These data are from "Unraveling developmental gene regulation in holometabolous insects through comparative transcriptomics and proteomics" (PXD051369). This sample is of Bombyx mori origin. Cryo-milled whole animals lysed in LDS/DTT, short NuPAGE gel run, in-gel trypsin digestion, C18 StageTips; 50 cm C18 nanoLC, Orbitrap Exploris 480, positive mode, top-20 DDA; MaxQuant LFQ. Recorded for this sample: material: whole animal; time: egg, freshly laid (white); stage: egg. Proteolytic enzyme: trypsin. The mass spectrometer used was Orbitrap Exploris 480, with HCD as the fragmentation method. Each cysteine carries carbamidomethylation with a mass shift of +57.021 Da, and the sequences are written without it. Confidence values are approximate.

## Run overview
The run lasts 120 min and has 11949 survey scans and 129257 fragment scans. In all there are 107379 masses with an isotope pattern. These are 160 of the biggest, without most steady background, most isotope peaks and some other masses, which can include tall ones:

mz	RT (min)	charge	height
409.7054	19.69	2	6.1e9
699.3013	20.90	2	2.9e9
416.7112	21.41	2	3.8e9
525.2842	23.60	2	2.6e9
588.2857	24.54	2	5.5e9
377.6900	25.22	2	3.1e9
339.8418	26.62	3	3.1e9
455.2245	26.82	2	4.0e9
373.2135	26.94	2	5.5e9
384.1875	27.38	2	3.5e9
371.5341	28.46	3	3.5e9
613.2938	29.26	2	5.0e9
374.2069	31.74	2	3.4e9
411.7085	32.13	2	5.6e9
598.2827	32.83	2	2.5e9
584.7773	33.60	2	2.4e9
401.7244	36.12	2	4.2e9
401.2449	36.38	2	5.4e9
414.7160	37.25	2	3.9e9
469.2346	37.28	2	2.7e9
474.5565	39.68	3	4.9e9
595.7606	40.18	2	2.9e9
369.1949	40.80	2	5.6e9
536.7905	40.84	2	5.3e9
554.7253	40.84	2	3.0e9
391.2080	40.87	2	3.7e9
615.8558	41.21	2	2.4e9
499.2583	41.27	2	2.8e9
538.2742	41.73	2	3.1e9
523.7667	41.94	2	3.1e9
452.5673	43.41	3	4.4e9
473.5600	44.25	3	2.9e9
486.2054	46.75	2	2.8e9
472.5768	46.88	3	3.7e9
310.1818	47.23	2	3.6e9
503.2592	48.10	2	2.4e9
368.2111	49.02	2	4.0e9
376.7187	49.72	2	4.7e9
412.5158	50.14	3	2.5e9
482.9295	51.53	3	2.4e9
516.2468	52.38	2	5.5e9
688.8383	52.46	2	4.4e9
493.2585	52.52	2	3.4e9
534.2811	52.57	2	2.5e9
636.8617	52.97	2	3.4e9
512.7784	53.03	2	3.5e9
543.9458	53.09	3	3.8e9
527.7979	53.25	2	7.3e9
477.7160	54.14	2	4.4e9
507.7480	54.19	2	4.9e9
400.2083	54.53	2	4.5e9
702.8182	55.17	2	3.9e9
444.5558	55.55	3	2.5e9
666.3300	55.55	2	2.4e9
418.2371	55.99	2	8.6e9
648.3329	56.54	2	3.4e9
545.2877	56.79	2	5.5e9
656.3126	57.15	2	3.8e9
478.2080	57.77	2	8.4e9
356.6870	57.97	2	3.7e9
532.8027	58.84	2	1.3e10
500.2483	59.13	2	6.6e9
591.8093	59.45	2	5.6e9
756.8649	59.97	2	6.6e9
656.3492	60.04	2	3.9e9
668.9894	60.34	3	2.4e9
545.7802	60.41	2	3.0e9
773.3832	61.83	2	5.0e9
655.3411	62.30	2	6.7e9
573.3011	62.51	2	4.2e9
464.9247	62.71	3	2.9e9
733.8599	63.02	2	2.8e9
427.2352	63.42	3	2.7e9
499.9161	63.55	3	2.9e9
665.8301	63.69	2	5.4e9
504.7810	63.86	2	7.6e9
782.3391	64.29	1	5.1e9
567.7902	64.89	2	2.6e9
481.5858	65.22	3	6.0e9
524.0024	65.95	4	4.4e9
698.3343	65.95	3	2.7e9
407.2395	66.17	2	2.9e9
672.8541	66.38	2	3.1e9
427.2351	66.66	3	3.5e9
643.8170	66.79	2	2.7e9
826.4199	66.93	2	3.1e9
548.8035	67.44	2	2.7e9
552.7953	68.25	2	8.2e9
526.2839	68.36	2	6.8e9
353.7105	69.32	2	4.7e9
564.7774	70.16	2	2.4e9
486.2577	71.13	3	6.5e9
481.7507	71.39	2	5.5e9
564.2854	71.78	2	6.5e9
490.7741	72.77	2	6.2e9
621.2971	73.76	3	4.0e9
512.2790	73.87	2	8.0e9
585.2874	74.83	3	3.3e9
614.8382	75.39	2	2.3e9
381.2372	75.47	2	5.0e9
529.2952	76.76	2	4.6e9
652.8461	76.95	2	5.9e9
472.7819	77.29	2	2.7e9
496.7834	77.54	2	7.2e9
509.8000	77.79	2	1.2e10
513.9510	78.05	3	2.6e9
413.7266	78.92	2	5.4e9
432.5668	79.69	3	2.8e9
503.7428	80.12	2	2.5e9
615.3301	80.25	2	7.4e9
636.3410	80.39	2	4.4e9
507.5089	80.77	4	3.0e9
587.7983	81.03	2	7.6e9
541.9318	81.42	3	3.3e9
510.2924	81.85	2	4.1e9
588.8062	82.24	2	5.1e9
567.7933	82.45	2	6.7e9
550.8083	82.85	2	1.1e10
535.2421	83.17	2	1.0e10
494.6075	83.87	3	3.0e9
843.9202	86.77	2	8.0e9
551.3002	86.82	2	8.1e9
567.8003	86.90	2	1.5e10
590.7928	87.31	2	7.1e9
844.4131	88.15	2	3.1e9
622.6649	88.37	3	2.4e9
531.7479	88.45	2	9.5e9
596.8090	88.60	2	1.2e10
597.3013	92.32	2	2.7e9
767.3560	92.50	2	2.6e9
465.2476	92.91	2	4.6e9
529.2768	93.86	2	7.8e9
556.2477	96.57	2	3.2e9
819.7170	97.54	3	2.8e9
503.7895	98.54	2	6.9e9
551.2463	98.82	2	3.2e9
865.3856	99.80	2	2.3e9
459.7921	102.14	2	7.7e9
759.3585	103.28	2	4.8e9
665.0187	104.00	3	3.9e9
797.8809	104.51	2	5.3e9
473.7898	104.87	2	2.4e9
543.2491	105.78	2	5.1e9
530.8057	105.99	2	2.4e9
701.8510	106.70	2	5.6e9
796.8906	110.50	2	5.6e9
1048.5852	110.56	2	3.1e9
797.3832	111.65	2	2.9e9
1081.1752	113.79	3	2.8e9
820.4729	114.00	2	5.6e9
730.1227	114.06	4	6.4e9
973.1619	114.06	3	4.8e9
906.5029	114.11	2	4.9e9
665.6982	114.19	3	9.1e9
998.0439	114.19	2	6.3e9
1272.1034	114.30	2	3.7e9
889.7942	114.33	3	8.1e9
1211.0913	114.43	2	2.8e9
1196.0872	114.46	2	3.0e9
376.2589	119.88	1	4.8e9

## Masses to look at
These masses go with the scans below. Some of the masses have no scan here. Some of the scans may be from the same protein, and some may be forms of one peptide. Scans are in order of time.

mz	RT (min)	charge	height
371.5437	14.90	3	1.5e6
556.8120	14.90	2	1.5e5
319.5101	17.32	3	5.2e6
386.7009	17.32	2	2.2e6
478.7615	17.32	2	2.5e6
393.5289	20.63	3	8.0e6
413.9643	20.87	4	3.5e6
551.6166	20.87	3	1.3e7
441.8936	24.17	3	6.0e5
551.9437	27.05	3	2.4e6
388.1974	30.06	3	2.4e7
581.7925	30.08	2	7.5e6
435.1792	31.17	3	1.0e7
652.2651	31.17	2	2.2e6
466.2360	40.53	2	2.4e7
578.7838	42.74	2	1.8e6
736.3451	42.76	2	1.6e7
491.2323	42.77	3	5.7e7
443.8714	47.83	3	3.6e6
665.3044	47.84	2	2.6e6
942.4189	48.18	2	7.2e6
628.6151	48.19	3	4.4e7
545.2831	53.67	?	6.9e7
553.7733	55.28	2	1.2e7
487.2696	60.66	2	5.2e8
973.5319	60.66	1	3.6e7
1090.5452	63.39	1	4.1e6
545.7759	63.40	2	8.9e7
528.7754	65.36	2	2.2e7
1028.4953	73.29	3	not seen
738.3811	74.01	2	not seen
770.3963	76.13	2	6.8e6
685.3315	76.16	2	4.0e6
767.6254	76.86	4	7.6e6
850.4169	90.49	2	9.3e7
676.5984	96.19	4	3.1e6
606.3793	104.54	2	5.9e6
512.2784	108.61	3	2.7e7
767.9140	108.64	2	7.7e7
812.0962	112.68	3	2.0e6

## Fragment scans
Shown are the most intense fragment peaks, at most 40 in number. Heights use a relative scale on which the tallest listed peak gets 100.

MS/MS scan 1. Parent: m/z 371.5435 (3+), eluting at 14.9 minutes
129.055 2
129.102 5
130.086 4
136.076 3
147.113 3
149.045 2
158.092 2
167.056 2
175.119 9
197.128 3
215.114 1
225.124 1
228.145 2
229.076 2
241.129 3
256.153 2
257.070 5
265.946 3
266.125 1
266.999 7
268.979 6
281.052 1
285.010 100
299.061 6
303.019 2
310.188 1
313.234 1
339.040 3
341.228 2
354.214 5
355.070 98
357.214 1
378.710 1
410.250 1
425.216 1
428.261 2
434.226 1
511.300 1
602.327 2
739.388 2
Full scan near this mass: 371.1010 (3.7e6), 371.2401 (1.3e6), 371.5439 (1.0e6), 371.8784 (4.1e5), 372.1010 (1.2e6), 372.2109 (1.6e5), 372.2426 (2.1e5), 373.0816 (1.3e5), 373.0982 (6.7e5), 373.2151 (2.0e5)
Annotated peaks:
- y1 +K, 147.11
- y4 +HQV, 511.30
- y4++, 256.15
- b2 +RA, 228.15
- b3 +L, 341.23
- b4 +S, 428.26
- b6 +SS, 602.33
- b7 +H, 739.39
- b8++ +Q, 434.23
- y1-H2O, 129.10
- y1-NH3, 130.09
- y3-NH3, 357.21
- b4-H2O, 410.25
- b8-H2O++, 425.22
- a3, 313.23
Possible sequences:
#1 RALSSSHQVK (90%)
Source protein: Delta-aminolevulinic acid dehydratase (692373, A0A8R2G9E3)

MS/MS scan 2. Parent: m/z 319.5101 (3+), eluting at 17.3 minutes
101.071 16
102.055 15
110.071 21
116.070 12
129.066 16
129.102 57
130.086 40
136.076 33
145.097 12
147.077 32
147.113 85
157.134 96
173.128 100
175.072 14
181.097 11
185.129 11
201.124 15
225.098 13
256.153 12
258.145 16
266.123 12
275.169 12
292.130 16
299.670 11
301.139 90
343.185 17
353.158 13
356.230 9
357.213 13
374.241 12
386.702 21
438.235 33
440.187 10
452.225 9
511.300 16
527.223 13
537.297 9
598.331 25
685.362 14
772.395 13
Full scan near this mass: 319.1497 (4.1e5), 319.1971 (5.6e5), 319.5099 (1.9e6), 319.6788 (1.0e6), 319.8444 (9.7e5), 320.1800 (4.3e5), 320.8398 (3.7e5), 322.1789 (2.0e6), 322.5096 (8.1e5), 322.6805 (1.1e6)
Compared with scan 1, this peptide measures about 156.10 Da lighter. Recurring here: that scan's y1, y4 and y4++. Shifted by that mass: that scan's b3 to 185.13 (b2 here).
Annotated peaks:
- y1 +K, 147.11
- y3 +QV, 374.24
- y4 +H, 511.30
- y4++, 256.15
- y5 +S, 598.33
- y5++, 299.67
- y6 +S, 685.36
- y6++, 343.19
- y7 +S, 772.40
- y7++, 386.70
- b2 +AL, 185.13
- y1-H2O, 129.10
- y1-NH3, 130.09
- y3-H2O, 356.23
- y3-NH3, 357.21
- a2, 157.13
- int(SS-CO), 147.08
- int(LS-CO), 173.13
- int(SS), 175.07
- int(LS), 201.12
- int(SH), 225.10
- int(HQ), 266.12
- int(SHQ), 353.16
- int(SSHQ), 440.19
- int(SHQV), 452.23
- Q immonium, 101.07
- H immonium, 110.07
Possible sequences:
#1 ALSSSHQVK (99%)
Source protein: Delta-aminolevulinic acid dehydratase (692373, A0A8R2G9E3)

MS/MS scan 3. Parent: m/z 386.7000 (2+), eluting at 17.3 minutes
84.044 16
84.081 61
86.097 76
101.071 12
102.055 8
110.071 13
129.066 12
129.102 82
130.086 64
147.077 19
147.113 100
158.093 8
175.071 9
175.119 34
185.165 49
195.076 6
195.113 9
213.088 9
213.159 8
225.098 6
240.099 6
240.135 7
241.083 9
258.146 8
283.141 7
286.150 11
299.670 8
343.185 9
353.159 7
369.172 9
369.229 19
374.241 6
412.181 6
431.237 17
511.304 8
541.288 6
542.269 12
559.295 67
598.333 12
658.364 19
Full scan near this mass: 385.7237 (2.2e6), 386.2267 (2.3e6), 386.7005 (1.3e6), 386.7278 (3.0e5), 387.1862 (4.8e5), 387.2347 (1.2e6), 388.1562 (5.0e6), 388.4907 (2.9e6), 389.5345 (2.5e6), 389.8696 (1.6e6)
Relative to scan 2, this peptide measures about 184.12 Da lighter. The two peak together, so the shorter may have broken off the longer in the ion source. The peaks in common include scan 2's y1, y3, y4, y5, y5++ and y6++.
Annotated peaks:
- y1 +K, 147.11
- y3 +QV, 374.24
- y4 +H, 511.30
- y5 +S, 598.33
- y5++, 299.67
- y6++ +S, 343.19
- b2 +SS, 175.07
- y1-H2O, 129.10
- y1-NH3, 130.09
- a2, 147.08
- int(SHQ), 353.16
- Q-NH3 immonium, 84.04
- K-NH3 immonium, 84.08
- Q immonium, 101.07
- H immonium, 110.07
Possible sequences:
#1 SSSHQVK (99%)
Source protein: Delta-aminolevulinic acid dehydratase (692373, A0A8R2G9E3)

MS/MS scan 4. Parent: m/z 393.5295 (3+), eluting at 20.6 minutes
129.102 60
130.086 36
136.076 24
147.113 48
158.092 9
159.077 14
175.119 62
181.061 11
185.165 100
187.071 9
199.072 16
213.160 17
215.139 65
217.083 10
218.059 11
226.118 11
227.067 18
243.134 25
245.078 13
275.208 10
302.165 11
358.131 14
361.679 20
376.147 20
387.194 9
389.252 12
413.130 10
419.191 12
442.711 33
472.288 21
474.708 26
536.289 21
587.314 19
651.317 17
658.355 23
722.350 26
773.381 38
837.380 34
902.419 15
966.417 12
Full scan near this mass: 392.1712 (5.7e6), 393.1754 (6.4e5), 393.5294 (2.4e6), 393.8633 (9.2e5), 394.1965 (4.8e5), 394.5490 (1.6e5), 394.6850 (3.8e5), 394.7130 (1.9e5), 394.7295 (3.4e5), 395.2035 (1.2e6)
Annotated peaks:
- y1 +K, 147.11
- y2 +K, 275.21
- y3 +N, 389.25
- y4 +M(ox), 536.29
- y5 +D, 651.32
- y6 +A, 722.35
- y6++, 361.68
- y7 +D, 837.38
- y7++, 419.19
- y8 +E, 966.42
- b2 +VL, 213.16
- y1-H2O, 129.10
- y1-NH3, 130.09
- y4-CH4SO, 472.29
- y5-CH4SO, 587.31
- y6-CH4SO, 658.36
- y7-CH4SO, 773.38
- y7-CH4SO++, 387.19
- y8-CH4SO, 902.42
- y8-H2O++, 474.71
- a2, 185.17
- int(DA-CO), 159.08
- int(DA), 187.07
- int(LE-CO), 215.14
- int(ED-CO), 217.08
- int(ED-H2O), 227.07
- int(LE), 243.13
- int(ED), 245.08
Possible sequences:
#1 VLEDADM(ox)NKK (99%)
Source protein: Delta-aminolevulinic acid dehydratase (692373, A0A8R2G9E3)

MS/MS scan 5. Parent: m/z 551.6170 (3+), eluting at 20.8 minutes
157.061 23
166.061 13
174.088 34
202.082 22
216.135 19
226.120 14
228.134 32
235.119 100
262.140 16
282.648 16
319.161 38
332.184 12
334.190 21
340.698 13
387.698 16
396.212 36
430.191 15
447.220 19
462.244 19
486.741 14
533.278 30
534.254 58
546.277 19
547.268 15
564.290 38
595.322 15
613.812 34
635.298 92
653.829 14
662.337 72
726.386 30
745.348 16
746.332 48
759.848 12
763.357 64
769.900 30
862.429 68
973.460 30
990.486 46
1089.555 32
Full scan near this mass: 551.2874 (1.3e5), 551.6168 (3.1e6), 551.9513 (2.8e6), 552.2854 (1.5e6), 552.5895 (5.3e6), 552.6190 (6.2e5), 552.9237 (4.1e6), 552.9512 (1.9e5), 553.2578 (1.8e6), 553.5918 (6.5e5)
Annotated peaks:
- y2 +DK, 262.14
- y3 +G, 319.16
- y4 +Q, 447.22
- y5 +S, 534.25
- y6 +T, 635.30
- y7 +Q, 763.36
- y8 +V, 862.43
- y9 +Q, 990.49
- y10 +V, 1089.56
- y11++ +H, 613.81
- y12++ +P, 662.34
- y13++ +K, 726.39
- y14++ +S, 769.90
- b2 +NS, 202.08
- b5 +KPH, 564.29
- b5++, 282.65
- b6++ +V, 332.18
- b7++ +Q, 396.21
- y4-NH3, 430.19
- y7-H2O, 745.35
- y7-NH3, 746.33
- y9-NH3, 973.46
- y9-H2O++, 486.74
- y12-NH3++, 653.83
- b5-H2O, 546.28
- b5-NH3, 547.27
- b7-NH3++, 387.70
- a2, 174.09
- int(SK), 216.14
- int(VQ), 228.13
- int(PH), 235.12
- int(PHV), 334.19
- int(PHVQ), 462.24
Possible sequences:
#1 NSKPHVQVQTSQGDK (99%)
Source protein: Delta-aminolevulinic acid dehydratase (692373, A0A8R2G9E3)

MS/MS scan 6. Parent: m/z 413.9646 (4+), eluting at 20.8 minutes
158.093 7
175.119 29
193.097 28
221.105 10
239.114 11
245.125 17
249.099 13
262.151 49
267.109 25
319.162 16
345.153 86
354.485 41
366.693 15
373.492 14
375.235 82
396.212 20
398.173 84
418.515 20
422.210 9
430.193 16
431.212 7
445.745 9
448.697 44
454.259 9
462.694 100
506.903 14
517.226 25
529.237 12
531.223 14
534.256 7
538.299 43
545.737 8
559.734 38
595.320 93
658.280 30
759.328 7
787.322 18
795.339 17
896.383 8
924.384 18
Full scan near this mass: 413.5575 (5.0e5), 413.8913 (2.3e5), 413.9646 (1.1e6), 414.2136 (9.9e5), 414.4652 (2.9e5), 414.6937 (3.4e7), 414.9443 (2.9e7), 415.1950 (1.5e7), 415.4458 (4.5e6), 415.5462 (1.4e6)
The same neutral mass as scan 5, at another charge and at about the same time. Shared peaks include that scan's b7++, y3 and y5.
Annotated peaks:
- y3 +GDK, 319.16
- y5 +SQ, 534.26
- b7++, 396.21
- b8++ +V, 445.75
- y4-NH3, 430.19
- y5-NH3, 517.23
Possible sequences:
#1 NSKPHVQVQTSQGDK (90%)
Source protein: Delta-aminolevulinic acid dehydratase (692373, A0A8R2G9E3)

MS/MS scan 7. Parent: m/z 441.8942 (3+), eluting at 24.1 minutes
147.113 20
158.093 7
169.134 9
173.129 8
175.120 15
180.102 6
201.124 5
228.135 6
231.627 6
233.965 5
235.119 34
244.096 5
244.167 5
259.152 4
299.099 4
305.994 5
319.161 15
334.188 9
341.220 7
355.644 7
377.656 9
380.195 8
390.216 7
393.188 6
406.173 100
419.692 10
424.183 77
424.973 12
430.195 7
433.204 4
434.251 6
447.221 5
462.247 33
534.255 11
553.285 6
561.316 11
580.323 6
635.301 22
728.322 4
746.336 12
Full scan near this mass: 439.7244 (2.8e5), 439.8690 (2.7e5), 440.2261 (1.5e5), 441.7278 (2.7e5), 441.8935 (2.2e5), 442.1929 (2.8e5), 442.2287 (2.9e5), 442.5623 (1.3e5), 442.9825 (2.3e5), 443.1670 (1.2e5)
Against scan 5, the neutral mass is about 329.17 Da lighter. The peaks in common include that scan's y3, y4, y5 and y6. Moved by the same mass, divided by the ion's charge: scan 5's b5 to 235.12 (b2 here), b7++ to 231.63 (b4++ here).
Annotated peaks:
- y1 +K, 147.11
- y3 +GD, 319.16
- y4 +Q, 447.22
- y5 +S, 534.26
- y6 +T, 635.30
- b2 +PH, 235.12
- b3 +V, 334.19
- b4 +Q, 462.25
- b4++, 231.63
- b5 +V, 561.32
- y4-NH3, 430.20
- y7-NH3, 746.34
- a4, 434.25
Possible sequences:
#1 PHVQVQTSQGDK (99%)
Source protein: Delta-aminolevulinic acid dehydratase (692373, A0A8R2G9E3)

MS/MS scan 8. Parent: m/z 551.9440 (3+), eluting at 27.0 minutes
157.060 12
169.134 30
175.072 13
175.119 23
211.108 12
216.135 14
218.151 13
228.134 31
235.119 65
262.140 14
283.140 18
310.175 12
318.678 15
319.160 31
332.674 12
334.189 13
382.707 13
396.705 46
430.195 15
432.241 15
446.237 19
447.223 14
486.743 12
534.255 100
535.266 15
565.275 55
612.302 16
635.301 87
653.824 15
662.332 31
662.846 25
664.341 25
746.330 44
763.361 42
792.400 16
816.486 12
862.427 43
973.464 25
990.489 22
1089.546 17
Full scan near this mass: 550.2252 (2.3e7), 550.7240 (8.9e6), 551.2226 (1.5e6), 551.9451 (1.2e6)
Against scan 6, this peptide measures about 0.98 Da heavier. The peaks in common include scan 6's y3 and y5. Shifted by that mass, divided by the ion's charge: scan 6's b7++ to 396.71, b8++ to 446.24.
Annotated peaks:
- y2 +DK, 262.14
- y3 +G, 319.16
- y4 +Q, 447.22
- y5 +S, 534.26
- y6 +T, 635.30
- y7 +Q, 763.36
- y8 +V, 862.43
- y9 +Q, 990.49
- y10 +V, 1089.55
- y12++ +PH, 662.33
- b5, 565.28
- b5++, 283.14
- b6 +V, 664.34
- b6++, 332.67
- b7 +Q, 792.40
- b7++, 396.71
- b8++ +V, 446.24
- y4-NH3, 430.20
- y7-NH3, 746.33
- y9-NH3, 973.46
- y9-H2O++, 486.74
- y12-NH3++, 653.82
- a2, 175.07
- int(SK), 216.14
- int(VQ), 228.13
- int(PH), 235.12
- int(PHV), 334.19
Possible sequences:
#1 N(deam)SKPHVQVQTSQGDK (90%)
Source protein: Delta-aminolevulinic acid dehydratase (692373, A0A8R2G9E3)

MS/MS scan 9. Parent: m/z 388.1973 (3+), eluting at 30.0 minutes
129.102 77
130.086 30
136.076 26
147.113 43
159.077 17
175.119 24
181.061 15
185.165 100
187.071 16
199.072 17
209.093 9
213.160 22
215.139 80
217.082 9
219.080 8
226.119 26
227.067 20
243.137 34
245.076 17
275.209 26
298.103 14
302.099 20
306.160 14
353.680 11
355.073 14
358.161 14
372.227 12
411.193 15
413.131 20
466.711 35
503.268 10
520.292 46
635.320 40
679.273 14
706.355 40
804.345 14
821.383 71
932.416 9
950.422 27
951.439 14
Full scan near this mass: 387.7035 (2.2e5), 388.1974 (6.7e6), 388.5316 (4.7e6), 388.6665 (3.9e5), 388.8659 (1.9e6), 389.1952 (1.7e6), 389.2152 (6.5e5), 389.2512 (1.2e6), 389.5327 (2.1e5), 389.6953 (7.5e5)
Compared with scan 4, this peptide measures about 16.00 Da lighter. Shared peaks include scan 4's b2, y1 and y2. Shifted by that mass, divided by the ion's charge: scan 4's y4 to 520.29, y5 to 635.32, y6 to 706.36, y6++ to 353.68, y7 to 821.38.
Annotated peaks:
- y1 +K, 147.11
- y2 +K, 275.21
- y4 +MN, 520.29
- y5 +D, 635.32
- y6 +A, 706.36
- y6++, 353.68
- y7 +D, 821.38
- y7++, 411.19
- y8 +E, 950.42
- b2 +VL, 213.16
- y1-H2O, 129.10
- y1-NH3, 130.09
- y3-NH3, 372.23
- y4-NH3, 503.27
- y8-H2O, 932.42
- y8-H2O++, 466.71
- a2, 185.17
- int(DA-CO), 159.08
- int(DA), 187.07
- int(LE-CO), 215.14
- int(ED-CO), 217.08
- int(ED-H2O), 227.07
- int(LE), 243.14
- int(ED), 245.08
- int(DAD), 302.10
- int(LED), 358.16
Possible sequences:
#1 VLEDADMNKK (99%)
Source protein: Delta-aminolevulinic acid dehydratase (692373, A0A8R2G9E3)

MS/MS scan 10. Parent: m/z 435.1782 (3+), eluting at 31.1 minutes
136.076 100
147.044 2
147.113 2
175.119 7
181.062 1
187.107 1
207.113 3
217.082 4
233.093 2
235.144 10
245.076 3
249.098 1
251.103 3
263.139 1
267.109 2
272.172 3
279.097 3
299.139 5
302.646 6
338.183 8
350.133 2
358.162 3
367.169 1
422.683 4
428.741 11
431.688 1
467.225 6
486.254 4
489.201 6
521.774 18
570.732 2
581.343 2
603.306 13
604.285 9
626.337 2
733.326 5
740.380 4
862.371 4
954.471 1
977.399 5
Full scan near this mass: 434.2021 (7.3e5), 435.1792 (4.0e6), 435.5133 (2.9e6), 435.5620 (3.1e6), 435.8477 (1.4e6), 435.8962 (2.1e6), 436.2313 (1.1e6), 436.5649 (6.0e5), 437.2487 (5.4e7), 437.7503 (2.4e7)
Annotated peaks:
- y1 +R, 175.12
- y2 +Y, 338.18
- y3 +E, 467.23
- y4 +H, 604.29
- y4++, 302.65
- y5 +E, 733.33
- y5++, 367.17
- y6 +E, 862.37
- y6++, 431.69
- y7 +D, 977.40
- y7++, 489.20
- y8++ +Y, 570.73
- y5-H2O++, 358.16
- y6-H2O++, 422.68
- a2, 299.14
- int(DE-CO), 217.08
- int(DE), 245.08
- int(EH-H2O), 249.10
- int(YD-CO), 251.10
- int(EH), 267.11
- int(YD), 279.10
- Y immonium, 136.08
Possible sequences:
#1 YYDEEHEYR (99%)
Source protein: Cyclin-dependent kinases regulatory subunit (A0A8R1WKQ7)

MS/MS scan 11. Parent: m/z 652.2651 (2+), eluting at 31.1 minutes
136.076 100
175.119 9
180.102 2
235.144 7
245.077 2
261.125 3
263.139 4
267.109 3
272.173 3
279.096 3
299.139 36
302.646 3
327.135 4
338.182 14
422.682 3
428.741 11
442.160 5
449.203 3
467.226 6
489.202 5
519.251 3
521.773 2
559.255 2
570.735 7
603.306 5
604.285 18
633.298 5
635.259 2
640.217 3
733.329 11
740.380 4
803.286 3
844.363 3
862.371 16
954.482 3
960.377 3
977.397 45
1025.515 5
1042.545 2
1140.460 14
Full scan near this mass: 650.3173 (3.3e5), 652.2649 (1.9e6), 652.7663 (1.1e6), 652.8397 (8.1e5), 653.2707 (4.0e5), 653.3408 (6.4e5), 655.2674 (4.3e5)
The same neutral mass as scan 10, at another charge and at about the same time. Recurring here: that scan's y3, y4, y4++, y5, y6, y7, y7++ and y8++.
Annotated peaks:
- y1 +R, 175.12
- y2 +Y, 338.18
- y3 +E, 467.23
- y4 +H, 604.29
- y4++, 302.65
- y5 +E, 733.33
- y6 +E, 862.37
- y7 +D, 977.40
- y7++, 489.20
- y8 +Y, 1140.46
- y8++, 570.74
- b2 +YY, 327.14
- b3 +D, 442.16
- y6-H2O, 844.36
- y6-H2O++, 422.68
- y7-NH3, 960.38
- a2, 299.14
- int(DE), 245.08
- int(EH), 267.11
- int(YD), 279.10
- Y immonium, 136.08
Possible sequences:
#1 YYDEEHEYR (99%)
Source protein: Cyclin-dependent kinases regulatory subunit (A0A8R1WKQ7)

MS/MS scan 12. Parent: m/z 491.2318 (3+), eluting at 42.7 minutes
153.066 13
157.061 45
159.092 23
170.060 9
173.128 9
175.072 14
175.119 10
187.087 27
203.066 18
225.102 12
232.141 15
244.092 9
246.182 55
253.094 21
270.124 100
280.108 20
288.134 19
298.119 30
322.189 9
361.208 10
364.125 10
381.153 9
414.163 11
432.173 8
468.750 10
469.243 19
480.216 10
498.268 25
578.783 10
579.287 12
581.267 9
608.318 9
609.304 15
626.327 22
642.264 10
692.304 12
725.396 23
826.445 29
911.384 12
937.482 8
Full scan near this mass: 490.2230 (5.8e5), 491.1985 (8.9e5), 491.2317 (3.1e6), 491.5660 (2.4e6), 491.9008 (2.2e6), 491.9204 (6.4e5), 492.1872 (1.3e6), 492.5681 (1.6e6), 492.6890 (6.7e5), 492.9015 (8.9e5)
Annotated peaks:
- y2 +VK, 246.18
- y3 +D, 361.21
- y4 +H, 498.27
- y5 +Q, 626.33
- y6 +V, 725.40
- y7 +T, 826.45
- y10++ +SDQ, 578.78
- y5-H2O, 608.32
- y5-NH3, 609.30
- y8-NH3, 937.48
- y8-H2O++, 468.75
- y8-NH3++, 469.24
- b2-H2O, 298.12
- a2, 288.13
- int(SD-CO), 175.07
- int(SD), 203.07
- int(DQ), 244.09
- int(HD), 253.09
- int(QHD), 381.15
- int(SDQT), 432.17
- W immonium, 159.09
- y10++ M+1, 579.29
Possible sequences:
#1 EWSDQTVQHDVK (99%)
Source protein: Delta-aminolevulinic acid dehydratase (692373, A0A8R2G9E3)

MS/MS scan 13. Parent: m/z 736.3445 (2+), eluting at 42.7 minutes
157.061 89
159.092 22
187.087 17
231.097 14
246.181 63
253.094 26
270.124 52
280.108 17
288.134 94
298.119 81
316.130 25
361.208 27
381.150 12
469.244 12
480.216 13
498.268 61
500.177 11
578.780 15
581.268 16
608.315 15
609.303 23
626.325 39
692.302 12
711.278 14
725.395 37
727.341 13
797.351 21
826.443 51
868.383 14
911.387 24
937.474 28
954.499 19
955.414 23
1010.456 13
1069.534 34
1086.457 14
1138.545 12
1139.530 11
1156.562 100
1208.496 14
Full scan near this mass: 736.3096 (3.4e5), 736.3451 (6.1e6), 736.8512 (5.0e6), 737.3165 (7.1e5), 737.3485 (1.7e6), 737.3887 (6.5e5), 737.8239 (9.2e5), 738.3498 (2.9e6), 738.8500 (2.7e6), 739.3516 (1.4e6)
Same neutral mass as scan 12, in a different charge state and at about the same time. Shared peaks include that scan's y2, y3, y4, y5, y6, y7 and y10++.
Annotated peaks:
- y2 +VK, 246.18
- y3 +D, 361.21
- y4 +H, 498.27
- y5 +Q, 626.33
- y6 +V, 725.40
- y7 +T, 826.44
- y8 +Q, 954.50
- y9 +D, 1069.53
- y10 +S, 1156.56
- y10++, 578.78
- b2 +EW, 316.13
- y5-H2O, 608.32
- y5-NH3, 609.30
- y8-NH3, 937.47
- y8-NH3++, 469.24
- y10-H2O, 1138.55
- y10-NH3, 1139.53
- b2-H2O, 298.12
- b4-H2O, 500.18
- b10-H2O, 1208.50
- a2, 288.13
- p-H2O++, 727.34
- int(HD), 253.09
- int(QHD), 381.15
- W immonium, 159.09
Possible sequences:
#1 EWSDQTVQHDVK (99%)
Source protein: Delta-aminolevulinic acid dehydratase (692373, A0A8R2G9E3)

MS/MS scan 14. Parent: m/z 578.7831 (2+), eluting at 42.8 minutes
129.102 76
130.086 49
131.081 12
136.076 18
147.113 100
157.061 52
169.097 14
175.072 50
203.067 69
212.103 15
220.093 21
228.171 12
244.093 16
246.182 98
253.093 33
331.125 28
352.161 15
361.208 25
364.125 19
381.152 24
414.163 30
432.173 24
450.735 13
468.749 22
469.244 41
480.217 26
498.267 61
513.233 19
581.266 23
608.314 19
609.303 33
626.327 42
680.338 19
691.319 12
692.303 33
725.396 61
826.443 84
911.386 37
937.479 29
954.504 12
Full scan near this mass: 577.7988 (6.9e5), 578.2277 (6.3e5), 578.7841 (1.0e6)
Compared with scan 12, this peptide measures about 315.12 Da lighter. The two peak together, so the shorter may have broken off the longer in the ion source. The peaks in common include that scan's y2, y3, y4, y5, y6 and y7.
Annotated peaks:
- y1 +K, 147.11
- y2 +V, 246.18
- y3 +D, 361.21
- y4 +H, 498.27
- y5 +Q, 626.33
- y6 +V, 725.40
- y7 +T, 826.44
- y8 +Q, 954.50
- b2 +SD, 203.07
- b3 +Q, 331.13
- b4 +T, 432.17
- b8, 911.39
- y1-H2O, 129.10
- y1-NH3, 130.09
- y2-H2O, 228.17
- y5-H2O, 608.31
- y5-NH3, 609.30
- y8-NH3, 937.48
- y8-H2O++, 468.75
- y8-NH3++, 469.24
- b4-H2O, 414.16
- b5-H2O, 513.23
- a2, 175.07
- int(DQ), 244.09
- int(HD), 253.09
- int(HDV), 352.16
- int(QHD), 381.15
- int(VQHD), 480.22
Possible sequences:
#1 SDQTVQHDVK (99%)
Source protein: Delta-aminolevulinic acid dehydratase (692373, A0A8R2G9E3)

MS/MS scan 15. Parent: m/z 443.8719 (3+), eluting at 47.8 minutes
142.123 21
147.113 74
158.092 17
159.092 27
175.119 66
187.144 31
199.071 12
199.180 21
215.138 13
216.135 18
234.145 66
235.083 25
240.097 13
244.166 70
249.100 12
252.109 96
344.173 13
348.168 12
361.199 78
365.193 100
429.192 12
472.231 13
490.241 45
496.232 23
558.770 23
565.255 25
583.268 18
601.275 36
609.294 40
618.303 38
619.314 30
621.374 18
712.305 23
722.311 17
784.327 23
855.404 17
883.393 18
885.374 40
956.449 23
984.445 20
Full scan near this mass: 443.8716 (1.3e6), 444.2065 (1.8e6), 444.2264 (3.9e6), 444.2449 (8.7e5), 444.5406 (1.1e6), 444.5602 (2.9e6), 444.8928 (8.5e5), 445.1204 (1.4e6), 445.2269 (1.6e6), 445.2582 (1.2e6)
Annotated peaks:
- y1 +R, 175.12
- y2 +W, 361.20
- y3 +E, 490.24
- y4 +Q, 618.30
- b2 +NH, 252.11
- b3 +L, 365.19
- b4 +M, 496.23
- b5 +S, 583.27
- b6 +E, 712.31
- y1-NH3, 158.09
- y2-NH3, 344.17
- y3-H2O, 472.23
- y4-NH3, 601.28
- b2-NH3, 235.08
- b3-NH3, 348.17
- b5-H2O, 565.26
- W immonium, 159.09
Possible sequences:
#1 NHLMSEQEWR (99%)
Source protein: Cyclin-dependent kinases regulatory subunit (A0A8R1WKQ7)

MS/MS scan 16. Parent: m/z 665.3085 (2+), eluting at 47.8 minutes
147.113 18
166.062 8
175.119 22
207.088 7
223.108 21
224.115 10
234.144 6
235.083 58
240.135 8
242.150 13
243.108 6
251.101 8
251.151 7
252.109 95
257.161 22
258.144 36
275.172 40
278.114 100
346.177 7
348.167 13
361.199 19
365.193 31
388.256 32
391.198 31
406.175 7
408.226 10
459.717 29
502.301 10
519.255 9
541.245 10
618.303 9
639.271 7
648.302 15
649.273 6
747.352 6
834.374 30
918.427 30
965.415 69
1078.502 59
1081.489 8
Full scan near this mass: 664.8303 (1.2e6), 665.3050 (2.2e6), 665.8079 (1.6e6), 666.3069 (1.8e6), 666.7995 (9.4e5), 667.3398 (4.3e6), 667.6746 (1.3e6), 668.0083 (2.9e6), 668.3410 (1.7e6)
Same neutral mass as scan 15, in a different charge state and at about the same time. The peaks in common include that scan's b2, b3, y1, y2 and y4.
Annotated peaks:
- y1 +R, 175.12
- y2 +W, 361.20
- y4 +QE, 618.30
- y6 +SE, 834.37
- y7 +M, 965.42
- y8 +L, 1078.50
- b2 +NH, 252.11
- b3 +L, 365.19
- b2-NH3, 235.08
- b3-NH3, 348.17
- a2, 224.12
- int(HL), 251.15
Possible sequences:
#1 NHLMSEQEWR (90%)
Source protein: Cyclin-dependent kinases regulatory subunit (A0A8R1WKQ7)

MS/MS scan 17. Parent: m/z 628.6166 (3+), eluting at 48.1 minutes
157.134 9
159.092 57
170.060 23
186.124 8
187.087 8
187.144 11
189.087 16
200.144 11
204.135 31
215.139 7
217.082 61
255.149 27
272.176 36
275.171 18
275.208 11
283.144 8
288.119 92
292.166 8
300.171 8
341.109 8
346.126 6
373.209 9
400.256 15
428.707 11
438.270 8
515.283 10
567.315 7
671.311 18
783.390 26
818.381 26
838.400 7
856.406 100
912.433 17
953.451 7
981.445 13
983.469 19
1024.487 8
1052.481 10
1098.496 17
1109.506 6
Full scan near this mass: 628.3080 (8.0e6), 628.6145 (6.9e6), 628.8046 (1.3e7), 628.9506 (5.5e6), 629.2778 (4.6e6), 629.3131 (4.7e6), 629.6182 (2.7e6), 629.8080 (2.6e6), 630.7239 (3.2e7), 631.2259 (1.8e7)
Annotated peaks:
- y2 +KK, 275.21
- y3 +Y, 438.27
- y4 +E, 567.32
- y6 +SE, 783.39
- y7 +E, 912.43
- y8 +A, 983.47
- y9 +D, 1098.50
- b2 +WL, 300.17
- a2, 272.18
- int(AES), 288.12
- int(ESE), 346.13
- W immonium, 159.09
Possible sequences:
#1 WLEDNQDAESEEYKK (99%)
Source protein: Delta-aminolevulinic acid dehydratase (692373, A0A8R2G9E3)

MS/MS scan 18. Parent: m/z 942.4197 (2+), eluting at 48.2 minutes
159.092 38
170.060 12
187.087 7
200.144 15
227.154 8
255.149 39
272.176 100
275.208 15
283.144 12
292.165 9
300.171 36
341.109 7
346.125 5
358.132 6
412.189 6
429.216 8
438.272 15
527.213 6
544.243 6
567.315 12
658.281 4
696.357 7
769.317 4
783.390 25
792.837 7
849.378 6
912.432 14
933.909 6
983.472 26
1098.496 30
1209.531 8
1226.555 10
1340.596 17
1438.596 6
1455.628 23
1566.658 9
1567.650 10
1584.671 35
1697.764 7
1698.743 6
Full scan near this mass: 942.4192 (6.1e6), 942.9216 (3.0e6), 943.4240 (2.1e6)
Same neutral mass as scan 17, at another charge and at about the same time. The peaks in common include scan 17's b2, y2, y3, y4, y6, y7, y8 and y9.
Annotated peaks:
- y2 +KK, 275.21
- y3 +Y, 438.27
- y4 +E, 567.32
- y5 +E, 696.36
- y6 +S, 783.39
- y7 +E, 912.43
- y8 +A, 983.47
- y9 +D, 1098.50
- y10 +Q, 1226.56
- y11 +N, 1340.60
- y12 +D, 1455.63
- y13 +E, 1584.67
- y13++, 792.84
- y14 +L, 1697.76
- y14++, 849.38
- b2 +WL, 300.17
- b3 +E, 429.22
- b4 +D, 544.24
- b5 +N, 658.28
- y10-NH3, 1209.53
- y12-NH3, 1438.60
- y13-H2O, 1566.66
- y13-NH3, 1567.65
- b6-NH3, 769.32
- a2, 272.18
- p-NH3++, 933.91
- int(YK), 292.17
- int(ESE), 346.13
- W immonium, 159.09
Possible sequences:
#1 WLEDNQDAESEEYKK (99%)
Source protein: Delta-aminolevulinic acid dehydratase (692373, A0A8R2G9E3)

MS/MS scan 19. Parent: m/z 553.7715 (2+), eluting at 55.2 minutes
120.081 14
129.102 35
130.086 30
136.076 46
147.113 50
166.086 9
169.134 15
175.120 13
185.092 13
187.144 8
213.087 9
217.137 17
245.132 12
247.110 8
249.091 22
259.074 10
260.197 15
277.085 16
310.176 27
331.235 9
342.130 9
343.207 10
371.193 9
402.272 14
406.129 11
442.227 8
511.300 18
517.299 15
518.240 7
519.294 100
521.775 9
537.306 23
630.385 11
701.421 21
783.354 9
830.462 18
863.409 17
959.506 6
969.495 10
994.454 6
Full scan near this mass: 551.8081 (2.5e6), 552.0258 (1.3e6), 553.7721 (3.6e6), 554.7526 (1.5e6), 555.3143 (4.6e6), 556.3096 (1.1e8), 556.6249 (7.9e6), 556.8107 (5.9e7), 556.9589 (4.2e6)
Annotated peaks:
- y1 +K, 147.11
- y2 +I, 260.20
- y3 +A, 331.24
- y4 +A, 402.27
- y5 +D, 517.30
- y6 +L, 630.39
- y7 +A, 701.42
- y8 +E, 830.46
- y9 +E, 959.51
- b2 +M(ox)E, 277.09
- b3 +E, 406.13
- y1-H2O, 129.10
- y1-NH3, 130.09
- b2-CH4SO, 213.09
- b2-H2O, 259.07
- b3-CH4SO, 342.13
- b8-CH4SO, 783.35
- a2, 249.09
- p-CH4SO++, 521.78
- int(ALDA), 371.19
Possible sequences:
#1 M(ox)EEALDAAIK (99%)
Source protein: Delta-aminolevulinic acid dehydratase (692373, A0A8R2G9E3)

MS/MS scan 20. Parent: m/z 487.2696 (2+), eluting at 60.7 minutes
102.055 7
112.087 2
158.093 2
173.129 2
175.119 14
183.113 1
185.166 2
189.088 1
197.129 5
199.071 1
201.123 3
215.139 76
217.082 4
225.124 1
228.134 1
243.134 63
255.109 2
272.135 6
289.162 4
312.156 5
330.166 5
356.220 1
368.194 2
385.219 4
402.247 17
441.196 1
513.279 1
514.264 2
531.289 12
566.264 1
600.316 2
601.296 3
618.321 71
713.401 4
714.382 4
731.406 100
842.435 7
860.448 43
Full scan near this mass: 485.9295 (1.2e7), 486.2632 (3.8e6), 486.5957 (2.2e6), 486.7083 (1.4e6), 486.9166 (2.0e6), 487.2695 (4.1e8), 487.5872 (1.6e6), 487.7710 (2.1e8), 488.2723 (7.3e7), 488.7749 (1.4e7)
Annotated peaks:
- y1 +R, 175.12
- y2 +N, 289.16
- y3 +L, 402.25
- y4 +E, 531.29
- y5 +S, 618.32
- y6 +I, 731.41
- y7 +E, 860.45
- b2 +IE, 243.13
- b3 +I, 356.22
- y1-NH3, 158.09
- y2-NH3, 272.14
- y3-NH3, 385.22
- y4-H2O, 513.28
- y4-NH3, 514.26
- y5-H2O, 600.32
- y5-NH3, 601.30
- y6-H2O, 713.40
- y6-NH3, 714.38
- y7-H2O, 842.44
- b2-H2O, 225.12
- a2, 215.14
- int(IS-CO), 173.13
- int(IS-H2O), 183.11
- int(SE-CO), 189.09
- int(SE-H2O), 199.07
- int(IS), 201.12
- int(SE), 217.08
- int(LN), 228.13
- int(EIS-H2O), 312.16
- int(EIS), 330.17
- E immonium, 102.06
- R-NH3 immonium, 112.09
Possible sequences:
#1 IEISELNR (98%)
Source protein: Keratin, type II cytoskeletal 1 (KRT1, P04264, Homo sapiens) (or a close relative), a common contaminant

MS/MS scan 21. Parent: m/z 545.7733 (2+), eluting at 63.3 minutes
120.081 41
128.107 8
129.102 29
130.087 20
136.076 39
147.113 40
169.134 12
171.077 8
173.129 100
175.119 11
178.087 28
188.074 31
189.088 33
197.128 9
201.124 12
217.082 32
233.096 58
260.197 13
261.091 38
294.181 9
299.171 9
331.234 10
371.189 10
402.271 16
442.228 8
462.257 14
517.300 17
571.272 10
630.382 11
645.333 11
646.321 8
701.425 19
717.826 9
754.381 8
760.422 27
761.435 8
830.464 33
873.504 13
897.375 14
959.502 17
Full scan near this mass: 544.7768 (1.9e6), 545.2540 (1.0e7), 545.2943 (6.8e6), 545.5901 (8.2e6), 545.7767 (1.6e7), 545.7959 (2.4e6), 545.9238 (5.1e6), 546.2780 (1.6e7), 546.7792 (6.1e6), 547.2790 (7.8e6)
Against scan 19, this peptide measures about 16.00 Da lighter. Shared peaks include that scan's y2, y3, y4, y5, y6, y7, y8 and y9. Shifted by that mass: that scan's b2 to 261.09.
Annotated peaks:
- y1 +K, 147.11
- y2 +I, 260.20
- y3 +A, 331.23
- y4 +A, 402.27
- y5 +D, 517.30
- y6 +L, 630.38
- y7 +A, 701.43
- y8 +E, 830.46
- y9 +E, 959.50
- b2 +ME, 261.09
- y1-H2O, 129.10
- y1-NH3, 130.09
- a2, 233.10
Possible sequences:
#1 MEEALDAAIK (90%)
Source protein: Delta-aminolevulinic acid dehydratase (692373, A0A8R2G9E3)

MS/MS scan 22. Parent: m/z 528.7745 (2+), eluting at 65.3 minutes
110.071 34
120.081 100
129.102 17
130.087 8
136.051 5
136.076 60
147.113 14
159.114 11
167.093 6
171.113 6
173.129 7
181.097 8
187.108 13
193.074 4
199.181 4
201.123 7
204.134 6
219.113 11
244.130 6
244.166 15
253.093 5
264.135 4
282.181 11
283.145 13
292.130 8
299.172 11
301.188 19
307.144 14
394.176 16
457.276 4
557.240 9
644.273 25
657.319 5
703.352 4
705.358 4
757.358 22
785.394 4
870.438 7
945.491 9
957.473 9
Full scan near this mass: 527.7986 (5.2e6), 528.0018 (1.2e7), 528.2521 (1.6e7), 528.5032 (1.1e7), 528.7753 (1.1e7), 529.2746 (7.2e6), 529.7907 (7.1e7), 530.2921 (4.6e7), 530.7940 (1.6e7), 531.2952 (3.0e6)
Annotated peaks:
- y1 +K, 147.11
- y2 +C, 307.14
- y3 +S, 394.18
- y4 +Y, 557.24
- y5 +S, 644.27
- y6 +L, 757.36
- y7 +I, 870.44
- y8 +S, 957.47
- b2 +VS, 187.11
- y1-H2O, 129.10
- y1-NH3, 130.09
- b3-H2O, 282.18
- a2, 159.11
- int(SI-CO), 173.13
- int(SI), 201.12
- Y immonium, 136.08
Possible sequences:
#1 VSILSYSCK (99%)
Source protein: Delta-aminolevulinic acid dehydratase (692373, A0A8R2G9E3)

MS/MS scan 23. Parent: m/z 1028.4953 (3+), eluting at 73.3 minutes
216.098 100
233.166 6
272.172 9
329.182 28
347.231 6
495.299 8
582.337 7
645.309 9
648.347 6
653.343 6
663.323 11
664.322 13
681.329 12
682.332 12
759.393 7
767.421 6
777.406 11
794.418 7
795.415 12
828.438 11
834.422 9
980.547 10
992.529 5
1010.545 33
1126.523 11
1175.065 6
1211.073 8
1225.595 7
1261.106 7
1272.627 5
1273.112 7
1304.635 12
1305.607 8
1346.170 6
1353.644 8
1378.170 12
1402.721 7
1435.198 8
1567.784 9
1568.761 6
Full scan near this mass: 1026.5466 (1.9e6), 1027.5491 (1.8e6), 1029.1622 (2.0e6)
Annotated peaks:
- y5, 648.35
- y6 +E, 777.41
- y7 +G, 834.42
- y9 +YE, 1126.52
- y10 +V, 1225.60
- y11 +Q, 1353.64
- y13 +TI, 1567.78
- y20++, 1175.07
- y22++ +TA, 1261.11
- y23++ +S, 1304.64
- y24++ +F, 1378.17
- b2 +SQ, 216.10
- b3 +I, 329.18
- b6 +FST, 664.32
- y6-H2O, 759.39
- y23-CH4SO++, 1272.63
Possible sequences:
#1 SQIFSTASDNQHTVTIQVYEGERPM(ox)TK (99%)
Source protein: Delta-aminolevulinic acid dehydratase (692373, A0A8R2G9E3)

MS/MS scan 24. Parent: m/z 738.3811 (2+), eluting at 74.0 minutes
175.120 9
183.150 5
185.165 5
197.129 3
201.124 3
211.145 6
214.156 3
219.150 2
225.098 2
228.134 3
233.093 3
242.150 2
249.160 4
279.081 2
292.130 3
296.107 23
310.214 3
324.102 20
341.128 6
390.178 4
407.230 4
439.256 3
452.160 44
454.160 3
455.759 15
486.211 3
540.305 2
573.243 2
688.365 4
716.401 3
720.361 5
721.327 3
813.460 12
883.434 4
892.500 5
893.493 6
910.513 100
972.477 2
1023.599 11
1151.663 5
Annotated peaks:
- y1 +R, 175.12
- y8, 716.40
- y9 +P, 813.46
- y9++, 407.23
- y10 +P, 910.51
- y10++, 455.76
- y11 +L, 1023.60
- y12 +Q, 1151.66
- b2 +CY, 324.10
- b3 +Q, 452.16
- y10-H2O, 892.50
- y10-NH3, 893.49
- a2, 296.11
- int(LP-CO), 183.15
- int(LP), 211.15
- int(QL-CO), 214.16
- int(QL), 242.15
- int(YQ), 292.13
Possible sequences:
#1 CYQLPPGSAALAAR with an M+1 precursor (90%)
Source protein: Delta-aminolevulinic acid dehydratase (692373, A0A8R2G9E3)

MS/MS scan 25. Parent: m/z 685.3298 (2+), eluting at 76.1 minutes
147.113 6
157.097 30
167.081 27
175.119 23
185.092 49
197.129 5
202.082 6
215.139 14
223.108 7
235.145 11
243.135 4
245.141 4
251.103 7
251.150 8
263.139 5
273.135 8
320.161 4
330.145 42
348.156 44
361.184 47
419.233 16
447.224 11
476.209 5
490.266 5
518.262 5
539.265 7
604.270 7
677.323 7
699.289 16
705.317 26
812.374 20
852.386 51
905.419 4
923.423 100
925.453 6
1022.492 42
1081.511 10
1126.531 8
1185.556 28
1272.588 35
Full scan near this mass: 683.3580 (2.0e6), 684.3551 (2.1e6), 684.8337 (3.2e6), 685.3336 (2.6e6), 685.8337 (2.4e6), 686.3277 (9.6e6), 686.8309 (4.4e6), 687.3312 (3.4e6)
Annotated peaks:
- y1 +R, 175.12
- y3 +GE, 361.18
- y4 +D, 476.21
- y5 +Q, 604.27
- y6 +T, 705.32
- y7 +F, 852.39
- y8 +A, 923.42
- y9 +V, 1022.49
- y10 +Y, 1185.56
- y11 +S, 1272.59
- b2 +PS, 185.09
- b3 +Y, 348.16
- b4 +V, 447.22
- b5 +A, 518.26
- y8-H2O, 905.42
- b2-H2O, 167.08
- b3-H2O, 330.15
- a2, 157.10
- a3, 320.16
- a4, 419.23
- a5, 490.27
- int(SY-CO), 223.11
- int(YV-CO), 235.15
- int(SY), 251.10
- int(YV), 263.14
Possible sequences:
#1 PSYVAFTQDGER (90%)
Source protein: Delta-aminolevulinic acid dehydratase (692373, A0A8R2G9E3)

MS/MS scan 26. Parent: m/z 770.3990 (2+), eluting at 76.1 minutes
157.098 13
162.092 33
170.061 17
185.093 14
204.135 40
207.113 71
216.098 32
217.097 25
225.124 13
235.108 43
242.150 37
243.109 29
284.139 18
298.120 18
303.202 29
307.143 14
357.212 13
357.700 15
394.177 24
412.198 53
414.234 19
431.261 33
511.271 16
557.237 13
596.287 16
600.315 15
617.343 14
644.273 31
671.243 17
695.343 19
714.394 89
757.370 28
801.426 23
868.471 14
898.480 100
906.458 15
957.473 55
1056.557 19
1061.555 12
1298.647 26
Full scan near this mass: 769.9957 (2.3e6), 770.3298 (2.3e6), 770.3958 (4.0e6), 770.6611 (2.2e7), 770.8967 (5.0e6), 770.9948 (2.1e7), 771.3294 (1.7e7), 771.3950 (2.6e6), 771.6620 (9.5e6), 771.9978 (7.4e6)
Relative to scan 22, this peptide measures about 483.25 Da heavier. Recurring here: that scan's y2, y3, y4, y5 and y8.
Annotated peaks:
- y2 +CK, 307.14
- y3 +S, 394.18
- y4 +Y, 557.24
- y5 +S, 644.27
- y8 +SIL, 957.47
- y11 +NQV, 1298.65
- b2 +LQ, 242.15
- b2-NH3, 225.12
Possible sequences:
#1 LQNQVSILSYSCK (99%)
Source protein: Delta-aminolevulinic acid dehydratase (692373, A0A8R2G9E3)

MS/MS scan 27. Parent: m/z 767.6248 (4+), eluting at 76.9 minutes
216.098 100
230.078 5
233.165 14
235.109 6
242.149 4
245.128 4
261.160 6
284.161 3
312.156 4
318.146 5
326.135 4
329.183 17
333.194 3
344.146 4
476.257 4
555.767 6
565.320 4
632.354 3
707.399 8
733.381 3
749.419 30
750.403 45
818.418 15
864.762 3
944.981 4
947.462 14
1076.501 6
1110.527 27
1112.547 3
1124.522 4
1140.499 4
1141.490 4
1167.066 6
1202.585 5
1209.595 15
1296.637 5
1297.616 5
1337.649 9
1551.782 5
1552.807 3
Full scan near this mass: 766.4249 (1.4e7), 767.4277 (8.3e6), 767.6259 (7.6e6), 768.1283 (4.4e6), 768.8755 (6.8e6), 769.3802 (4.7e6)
Relative to scan 23, the neutral mass is about 15.99 Da lighter. The peaks in common include scan 23's b2 and b3. Moved by the same mass: that scan's y5 to 632.35, y7 to 818.42, y9 to 1110.53, y10 to 1209.60, y11 to 1337.65.
Annotated peaks:
- y5, 632.35
- y7 +GE, 818.42
- y8 +E, 947.46
- y9 +Y, 1110.53
- y9++, 555.77
- y10 +V, 1209.60
- y11 +Q, 1337.65
- y13 +TI, 1551.78
- y16++ +HTV, 944.98
- y20++, 1167.07
- y21++ +A, 1202.59
- b2 +SQ, 216.10
- b3 +I, 329.18
- b4 +F, 476.26
- b23++, 1296.64
- b3-NH3, 312.16
- int(DN), 230.08
- int(IF-CO), 233.17
- int(FS), 235.11
- int(QI), 242.15
- int(IF), 261.16
Possible sequences:
#1 SQIFSTASDNQHTVTIQVYEGERPMTK (99%)
Source protein: Delta-aminolevulinic acid dehydratase (692373, A0A8R2G9E3)

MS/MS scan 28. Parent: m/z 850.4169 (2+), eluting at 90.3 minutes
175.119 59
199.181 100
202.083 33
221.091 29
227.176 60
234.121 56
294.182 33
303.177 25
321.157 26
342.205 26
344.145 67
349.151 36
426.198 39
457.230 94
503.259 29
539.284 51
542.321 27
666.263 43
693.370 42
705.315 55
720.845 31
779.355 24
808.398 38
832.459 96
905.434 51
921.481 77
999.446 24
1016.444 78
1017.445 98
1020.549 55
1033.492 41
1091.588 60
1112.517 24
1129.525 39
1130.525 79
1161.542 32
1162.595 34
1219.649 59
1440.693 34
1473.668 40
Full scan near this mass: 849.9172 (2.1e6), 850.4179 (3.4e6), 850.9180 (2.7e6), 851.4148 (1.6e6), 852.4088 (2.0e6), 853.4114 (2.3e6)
Annotated peaks:
- y1 +R, 175.12
- y2 +Q, 303.18
- y4 +AE, 503.26
- y6 +SD, 705.32
- y8 +SI, 905.43
- y9 +Q, 1033.49
- y10 +Q, 1161.54
- b4, 426.20
- b5 +L, 539.28
- y13-H2O++, 720.85
Possible sequences:
#1 QISN(-nh3)LQQSISDAEQR (45%)
#2 Q(-nh3)ISNLQQSISDAEQR (20%)
#3 QISNLQ(-nh3)QSISDAEQR (5%)
The peaks do not settle the modification site.
Source protein: Keratin, type II cytoskeletal 1 (KRT1, P04264, Homo sapiens) (or a close relative), a common contaminant, if the peptide is right

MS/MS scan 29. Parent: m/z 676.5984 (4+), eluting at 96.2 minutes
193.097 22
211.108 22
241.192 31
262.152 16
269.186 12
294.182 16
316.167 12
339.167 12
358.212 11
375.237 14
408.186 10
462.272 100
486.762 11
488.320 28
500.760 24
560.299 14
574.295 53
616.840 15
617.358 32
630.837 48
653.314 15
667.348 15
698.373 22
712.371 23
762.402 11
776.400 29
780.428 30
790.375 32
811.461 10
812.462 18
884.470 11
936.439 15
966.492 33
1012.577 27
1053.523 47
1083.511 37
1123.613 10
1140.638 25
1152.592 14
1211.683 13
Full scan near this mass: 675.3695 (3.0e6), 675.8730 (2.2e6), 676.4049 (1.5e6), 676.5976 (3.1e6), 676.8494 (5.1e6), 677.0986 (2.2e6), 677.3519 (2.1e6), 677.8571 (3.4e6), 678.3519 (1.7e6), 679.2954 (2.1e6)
Annotated peaks:
- y2 +SR, 262.15
- y3 +I, 375.24
- y4 +L, 488.32
- y5 +E, 617.36
- y6 +Y, 780.43
- y8 +GE, 966.49
- y9 +S, 1053.52
- y10 +V, 1152.59
- y19+++, 762.40
- b5, 653.31
- b6 +H, 790.38
- b8++ +PL, 500.76
- b9++ +F, 574.30
- b10++ +I, 630.84
- b11++ +Y, 712.37
- b12++ +Q, 776.40
- y3-NH3, 358.21
Possible sequences:
#1 DRFPHHPLFIYQVSGEYELISR (99%)
Source protein: Delta-aminolevulinic acid dehydratase (692373, A0A8R2G9E3)

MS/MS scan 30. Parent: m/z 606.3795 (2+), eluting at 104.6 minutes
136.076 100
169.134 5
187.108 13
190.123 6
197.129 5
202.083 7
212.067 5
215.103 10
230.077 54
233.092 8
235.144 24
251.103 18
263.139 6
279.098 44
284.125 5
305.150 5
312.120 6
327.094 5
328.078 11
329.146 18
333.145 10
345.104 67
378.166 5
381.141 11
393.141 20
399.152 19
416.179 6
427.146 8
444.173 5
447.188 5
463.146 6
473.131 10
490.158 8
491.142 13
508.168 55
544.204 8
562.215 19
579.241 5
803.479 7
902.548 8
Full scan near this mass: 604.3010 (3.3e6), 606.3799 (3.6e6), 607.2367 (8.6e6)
Annotated peaks:
- y7, 803.48
- y8 +V, 902.55
- Y immonium, 136.08
Possible sequences:
#1 IPVVALAPLYR (60%)
Source protein: Translation initiation factor eIF2B subunit beta (733083, Q0ZB80), if the peptide is right

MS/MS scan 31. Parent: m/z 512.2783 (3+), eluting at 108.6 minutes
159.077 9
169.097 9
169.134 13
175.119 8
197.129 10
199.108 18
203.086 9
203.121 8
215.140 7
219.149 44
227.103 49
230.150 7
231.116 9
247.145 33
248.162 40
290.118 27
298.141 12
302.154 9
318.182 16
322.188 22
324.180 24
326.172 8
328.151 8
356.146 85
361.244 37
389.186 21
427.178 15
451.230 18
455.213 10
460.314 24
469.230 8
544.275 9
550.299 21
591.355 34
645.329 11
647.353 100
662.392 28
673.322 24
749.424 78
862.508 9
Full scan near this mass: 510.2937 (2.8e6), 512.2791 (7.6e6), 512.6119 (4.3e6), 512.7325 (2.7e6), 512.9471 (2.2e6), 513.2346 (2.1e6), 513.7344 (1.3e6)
Annotated peaks:
- y2 +TK, 248.16
- y3 +L, 361.24
- y4 +V, 460.31
- y5 +M, 591.36
- y6 +A, 662.39
- y7 +S, 749.42
- y8 +I, 862.51
- b2 +VF, 247.15
- b3 +A, 318.18
- b5 +PE, 544.28
- b6 +E, 673.32
- y2-H2O, 230.15
- a2, 219.15
- a6, 645.33
- int(SA), 159.08
- int(AP), 169.10
- int(LT-H2O), 197.13
- int(PE-CO), 199.11
- int(AM), 203.09
- int(MV-CO), 203.12
- int(LT), 215.14
- int(PE), 227.10
- int(MV), 231.12
- int(SAM), 290.12
- int(APE), 298.14
- int(AMV), 302.15
- int(PEE), 356.15
- int(SAMV), 389.19
- int(PEEI), 469.23
Possible sequences:
#1 VFAPEEISAMVLTK (99%)
Source protein: Delta-aminolevulinic acid dehydratase (692373, A0A8R2G9E3)

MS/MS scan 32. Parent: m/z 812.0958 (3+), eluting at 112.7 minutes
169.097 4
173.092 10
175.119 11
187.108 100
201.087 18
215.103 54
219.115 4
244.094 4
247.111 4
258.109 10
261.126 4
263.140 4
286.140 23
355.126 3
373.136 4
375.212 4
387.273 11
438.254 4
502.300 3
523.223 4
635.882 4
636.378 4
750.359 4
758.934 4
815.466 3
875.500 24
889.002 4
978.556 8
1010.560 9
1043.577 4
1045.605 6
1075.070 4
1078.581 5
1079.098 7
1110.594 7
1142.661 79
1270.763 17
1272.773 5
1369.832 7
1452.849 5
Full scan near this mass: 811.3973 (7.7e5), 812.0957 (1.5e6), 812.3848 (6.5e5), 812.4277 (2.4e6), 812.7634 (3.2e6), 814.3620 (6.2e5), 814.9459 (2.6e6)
Annotated peaks:
- y1 +R, 175.12
- y3 +IV, 387.27
- y4 +D, 502.30
- y7 +PYL, 875.50
- y7++, 438.25
- y9 +GL, 1045.61
- y10 +P, 1142.66
- y11 +K, 1270.76
- y11++, 635.88
- y12 +V, 1369.83
- y13++ +M(ox), 758.93
- y15++ +FL, 889.00
- y18++ +GAD, 1010.56
- y19++ +E, 1075.07
- y20++ +A, 1110.59
- b2 +DV, 215.10
- b3 +A, 286.14
- y18-CH4SO++, 978.56
- a2, 187.11
- int(AE-CO), 173.09
- int(AE), 201.09
- int(M(ox)V-CO), 219.12
- int(GAD), 244.09
- int(M(ox)V), 247.11
- int(AEG), 258.11
- int(LM(ox)), 261.13
- int(EGAD), 373.14
- int(DFLM(ox)), 523.22
- y11++ M+1, 636.38
Possible sequences:
#1 DVAEGADFLM(ox)VKPGLPYLDIVR (99%)
Source protein: Delta-aminolevulinic acid dehydratase (692373, A0A8R2G9E3)

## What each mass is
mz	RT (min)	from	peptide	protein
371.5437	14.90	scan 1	RALSSSHQVK	Delta-aminolevulinic acid dehydratase (A0A8R2G9E3)
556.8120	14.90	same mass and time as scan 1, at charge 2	RALSSSHQVK	Delta-aminolevulinic acid dehydratase (A0A8R2G9E3)
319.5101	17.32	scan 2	ALSSSHQVK	Delta-aminolevulinic acid dehydratase (A0A8R2G9E3)
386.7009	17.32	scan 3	SSSHQVK	Delta-aminolevulinic acid dehydratase (A0A8R2G9E3)
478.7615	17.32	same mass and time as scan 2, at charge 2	ALSSSHQVK	Delta-aminolevulinic acid dehydratase (A0A8R2G9E3)
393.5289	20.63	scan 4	VLEDADM(ox)NKK	Delta-aminolevulinic acid dehydratase (A0A8R2G9E3)
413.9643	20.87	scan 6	NSKPHVQVQTSQGDK	Delta-aminolevulinic acid dehydratase (A0A8R2G9E3)
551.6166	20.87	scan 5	NSKPHVQVQTSQGDK	Delta-aminolevulinic acid dehydratase (A0A8R2G9E3)
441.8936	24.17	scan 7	PHVQVQTSQGDK	Delta-aminolevulinic acid dehydratase (A0A8R2G9E3)
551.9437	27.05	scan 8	N(deam)SKPHVQVQTSQGDK	Delta-aminolevulinic acid dehydratase (A0A8R2G9E3)
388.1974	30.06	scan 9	VLEDADMNKK	Delta-aminolevulinic acid dehydratase (A0A8R2G9E3)
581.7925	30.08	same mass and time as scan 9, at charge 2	VLEDADMNKK	Delta-aminolevulinic acid dehydratase (A0A8R2G9E3)
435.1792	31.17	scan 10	YYDEEHEYR	Cyclin-dependent kinases regulatory subunit (A0A8R1WKQ7)
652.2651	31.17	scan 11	YYDEEHEYR	Cyclin-dependent kinases regulatory subunit (A0A8R1WKQ7)
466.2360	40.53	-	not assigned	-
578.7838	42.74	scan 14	SDQTVQHDVK	Delta-aminolevulinic acid dehydratase (A0A8R2G9E3)
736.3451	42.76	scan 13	EWSDQTVQHDVK	Delta-aminolevulinic acid dehydratase (A0A8R2G9E3)
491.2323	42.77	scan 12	EWSDQTVQHDVK	Delta-aminolevulinic acid dehydratase (A0A8R2G9E3)
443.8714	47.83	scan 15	NHLMSEQEWR	Cyclin-dependent kinases regulatory subunit (A0A8R1WKQ7)
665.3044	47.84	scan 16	NHLMSEQEWR	Cyclin-dependent kinases regulatory subunit (A0A8R1WKQ7)
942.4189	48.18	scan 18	WLEDNQDAESEEYKK	Delta-aminolevulinic acid dehydratase (A0A8R2G9E3)
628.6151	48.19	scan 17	WLEDNQDAESEEYKK	Delta-aminolevulinic acid dehydratase (A0A8R2G9E3)
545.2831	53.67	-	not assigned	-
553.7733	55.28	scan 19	M(ox)EEALDAAIK	Delta-aminolevulinic acid dehydratase (A0A8R2G9E3)
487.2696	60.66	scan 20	IEISELNR	KRT1 of Homo sapiens (or a close relative), a contaminant
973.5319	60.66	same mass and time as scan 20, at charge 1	IEISELNR	KRT1 of Homo sapiens (or a close relative), a contaminant
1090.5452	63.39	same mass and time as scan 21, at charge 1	MEEALDAAIK	Delta-aminolevulinic acid dehydratase (A0A8R2G9E3)
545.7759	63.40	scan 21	MEEALDAAIK	Delta-aminolevulinic acid dehydratase (A0A8R2G9E3)
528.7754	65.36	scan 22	VSILSYSCK	Delta-aminolevulinic acid dehydratase (A0A8R2G9E3)
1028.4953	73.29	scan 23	SQIFSTASDNQHTVTIQVYEGERPM(ox)TK	Delta-aminolevulinic acid dehydratase (A0A8R2G9E3)
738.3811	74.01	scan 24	CYQLPPGSAALAAR with an M+1 precursor	Delta-aminolevulinic acid dehydratase (A0A8R2G9E3)
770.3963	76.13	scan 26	LQNQVSILSYSCK	Delta-aminolevulinic acid dehydratase (A0A8R2G9E3)
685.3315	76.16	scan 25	PSYVAFTQDGER	Delta-aminolevulinic acid dehydratase (A0A8R2G9E3)
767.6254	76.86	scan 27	SQIFSTASDNQHTVTIQVYEGERPMTK	Delta-aminolevulinic acid dehydratase (A0A8R2G9E3)
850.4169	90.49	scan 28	QISN(-nh3)LQQSISDAEQR (only a guess)	KRT1 of Homo sapiens (or a close relative), a contaminant, if the peptide is right
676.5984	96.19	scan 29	DRFPHHPLFIYQVSGEYELISR	Delta-aminolevulinic acid dehydratase (A0A8R2G9E3)
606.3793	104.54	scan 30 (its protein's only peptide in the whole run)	IPVVALAPLYR (uncertain)	Translation initiation factor eIF2B subunit beta (Q0ZB80), if the peptide is right (rests on one peptide)
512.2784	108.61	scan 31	VFAPEEISAMVLTK	Delta-aminolevulinic acid dehydratase (A0A8R2G9E3)
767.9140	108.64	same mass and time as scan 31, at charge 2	VFAPEEISAMVLTK	Delta-aminolevulinic acid dehydratase (A0A8R2G9E3)
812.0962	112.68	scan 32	DVAEGADFLM(ox)VKPGLPYLDIVR	Delta-aminolevulinic acid dehydratase (A0A8R2G9E3)

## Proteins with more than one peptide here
- Scans 1, 2, 3, 4, 5, 6, 7, 8, 9, 12, 13, 14, 17, 18, 19, 21, 22, 23, 24, 25, 26, 27, 29, 31 and 32: 18 peptides of Delta-aminolevulinic acid dehydratase (692373, A0A8R2G9E3). These scans cover residues 192-204, 228-241, 246-267, 271-292, 368-379, 407-418, 428-456, 601-610, 649-658, 752-778 and 898-922 of its 960 residues.
- Scans 10, 11, 15 and 16: 2 peptides of Cyclin-dependent kinases regulatory subunit (A0A8R1WKQ7). These scans cover residues 11-19 and 34-43 of its 79 residues.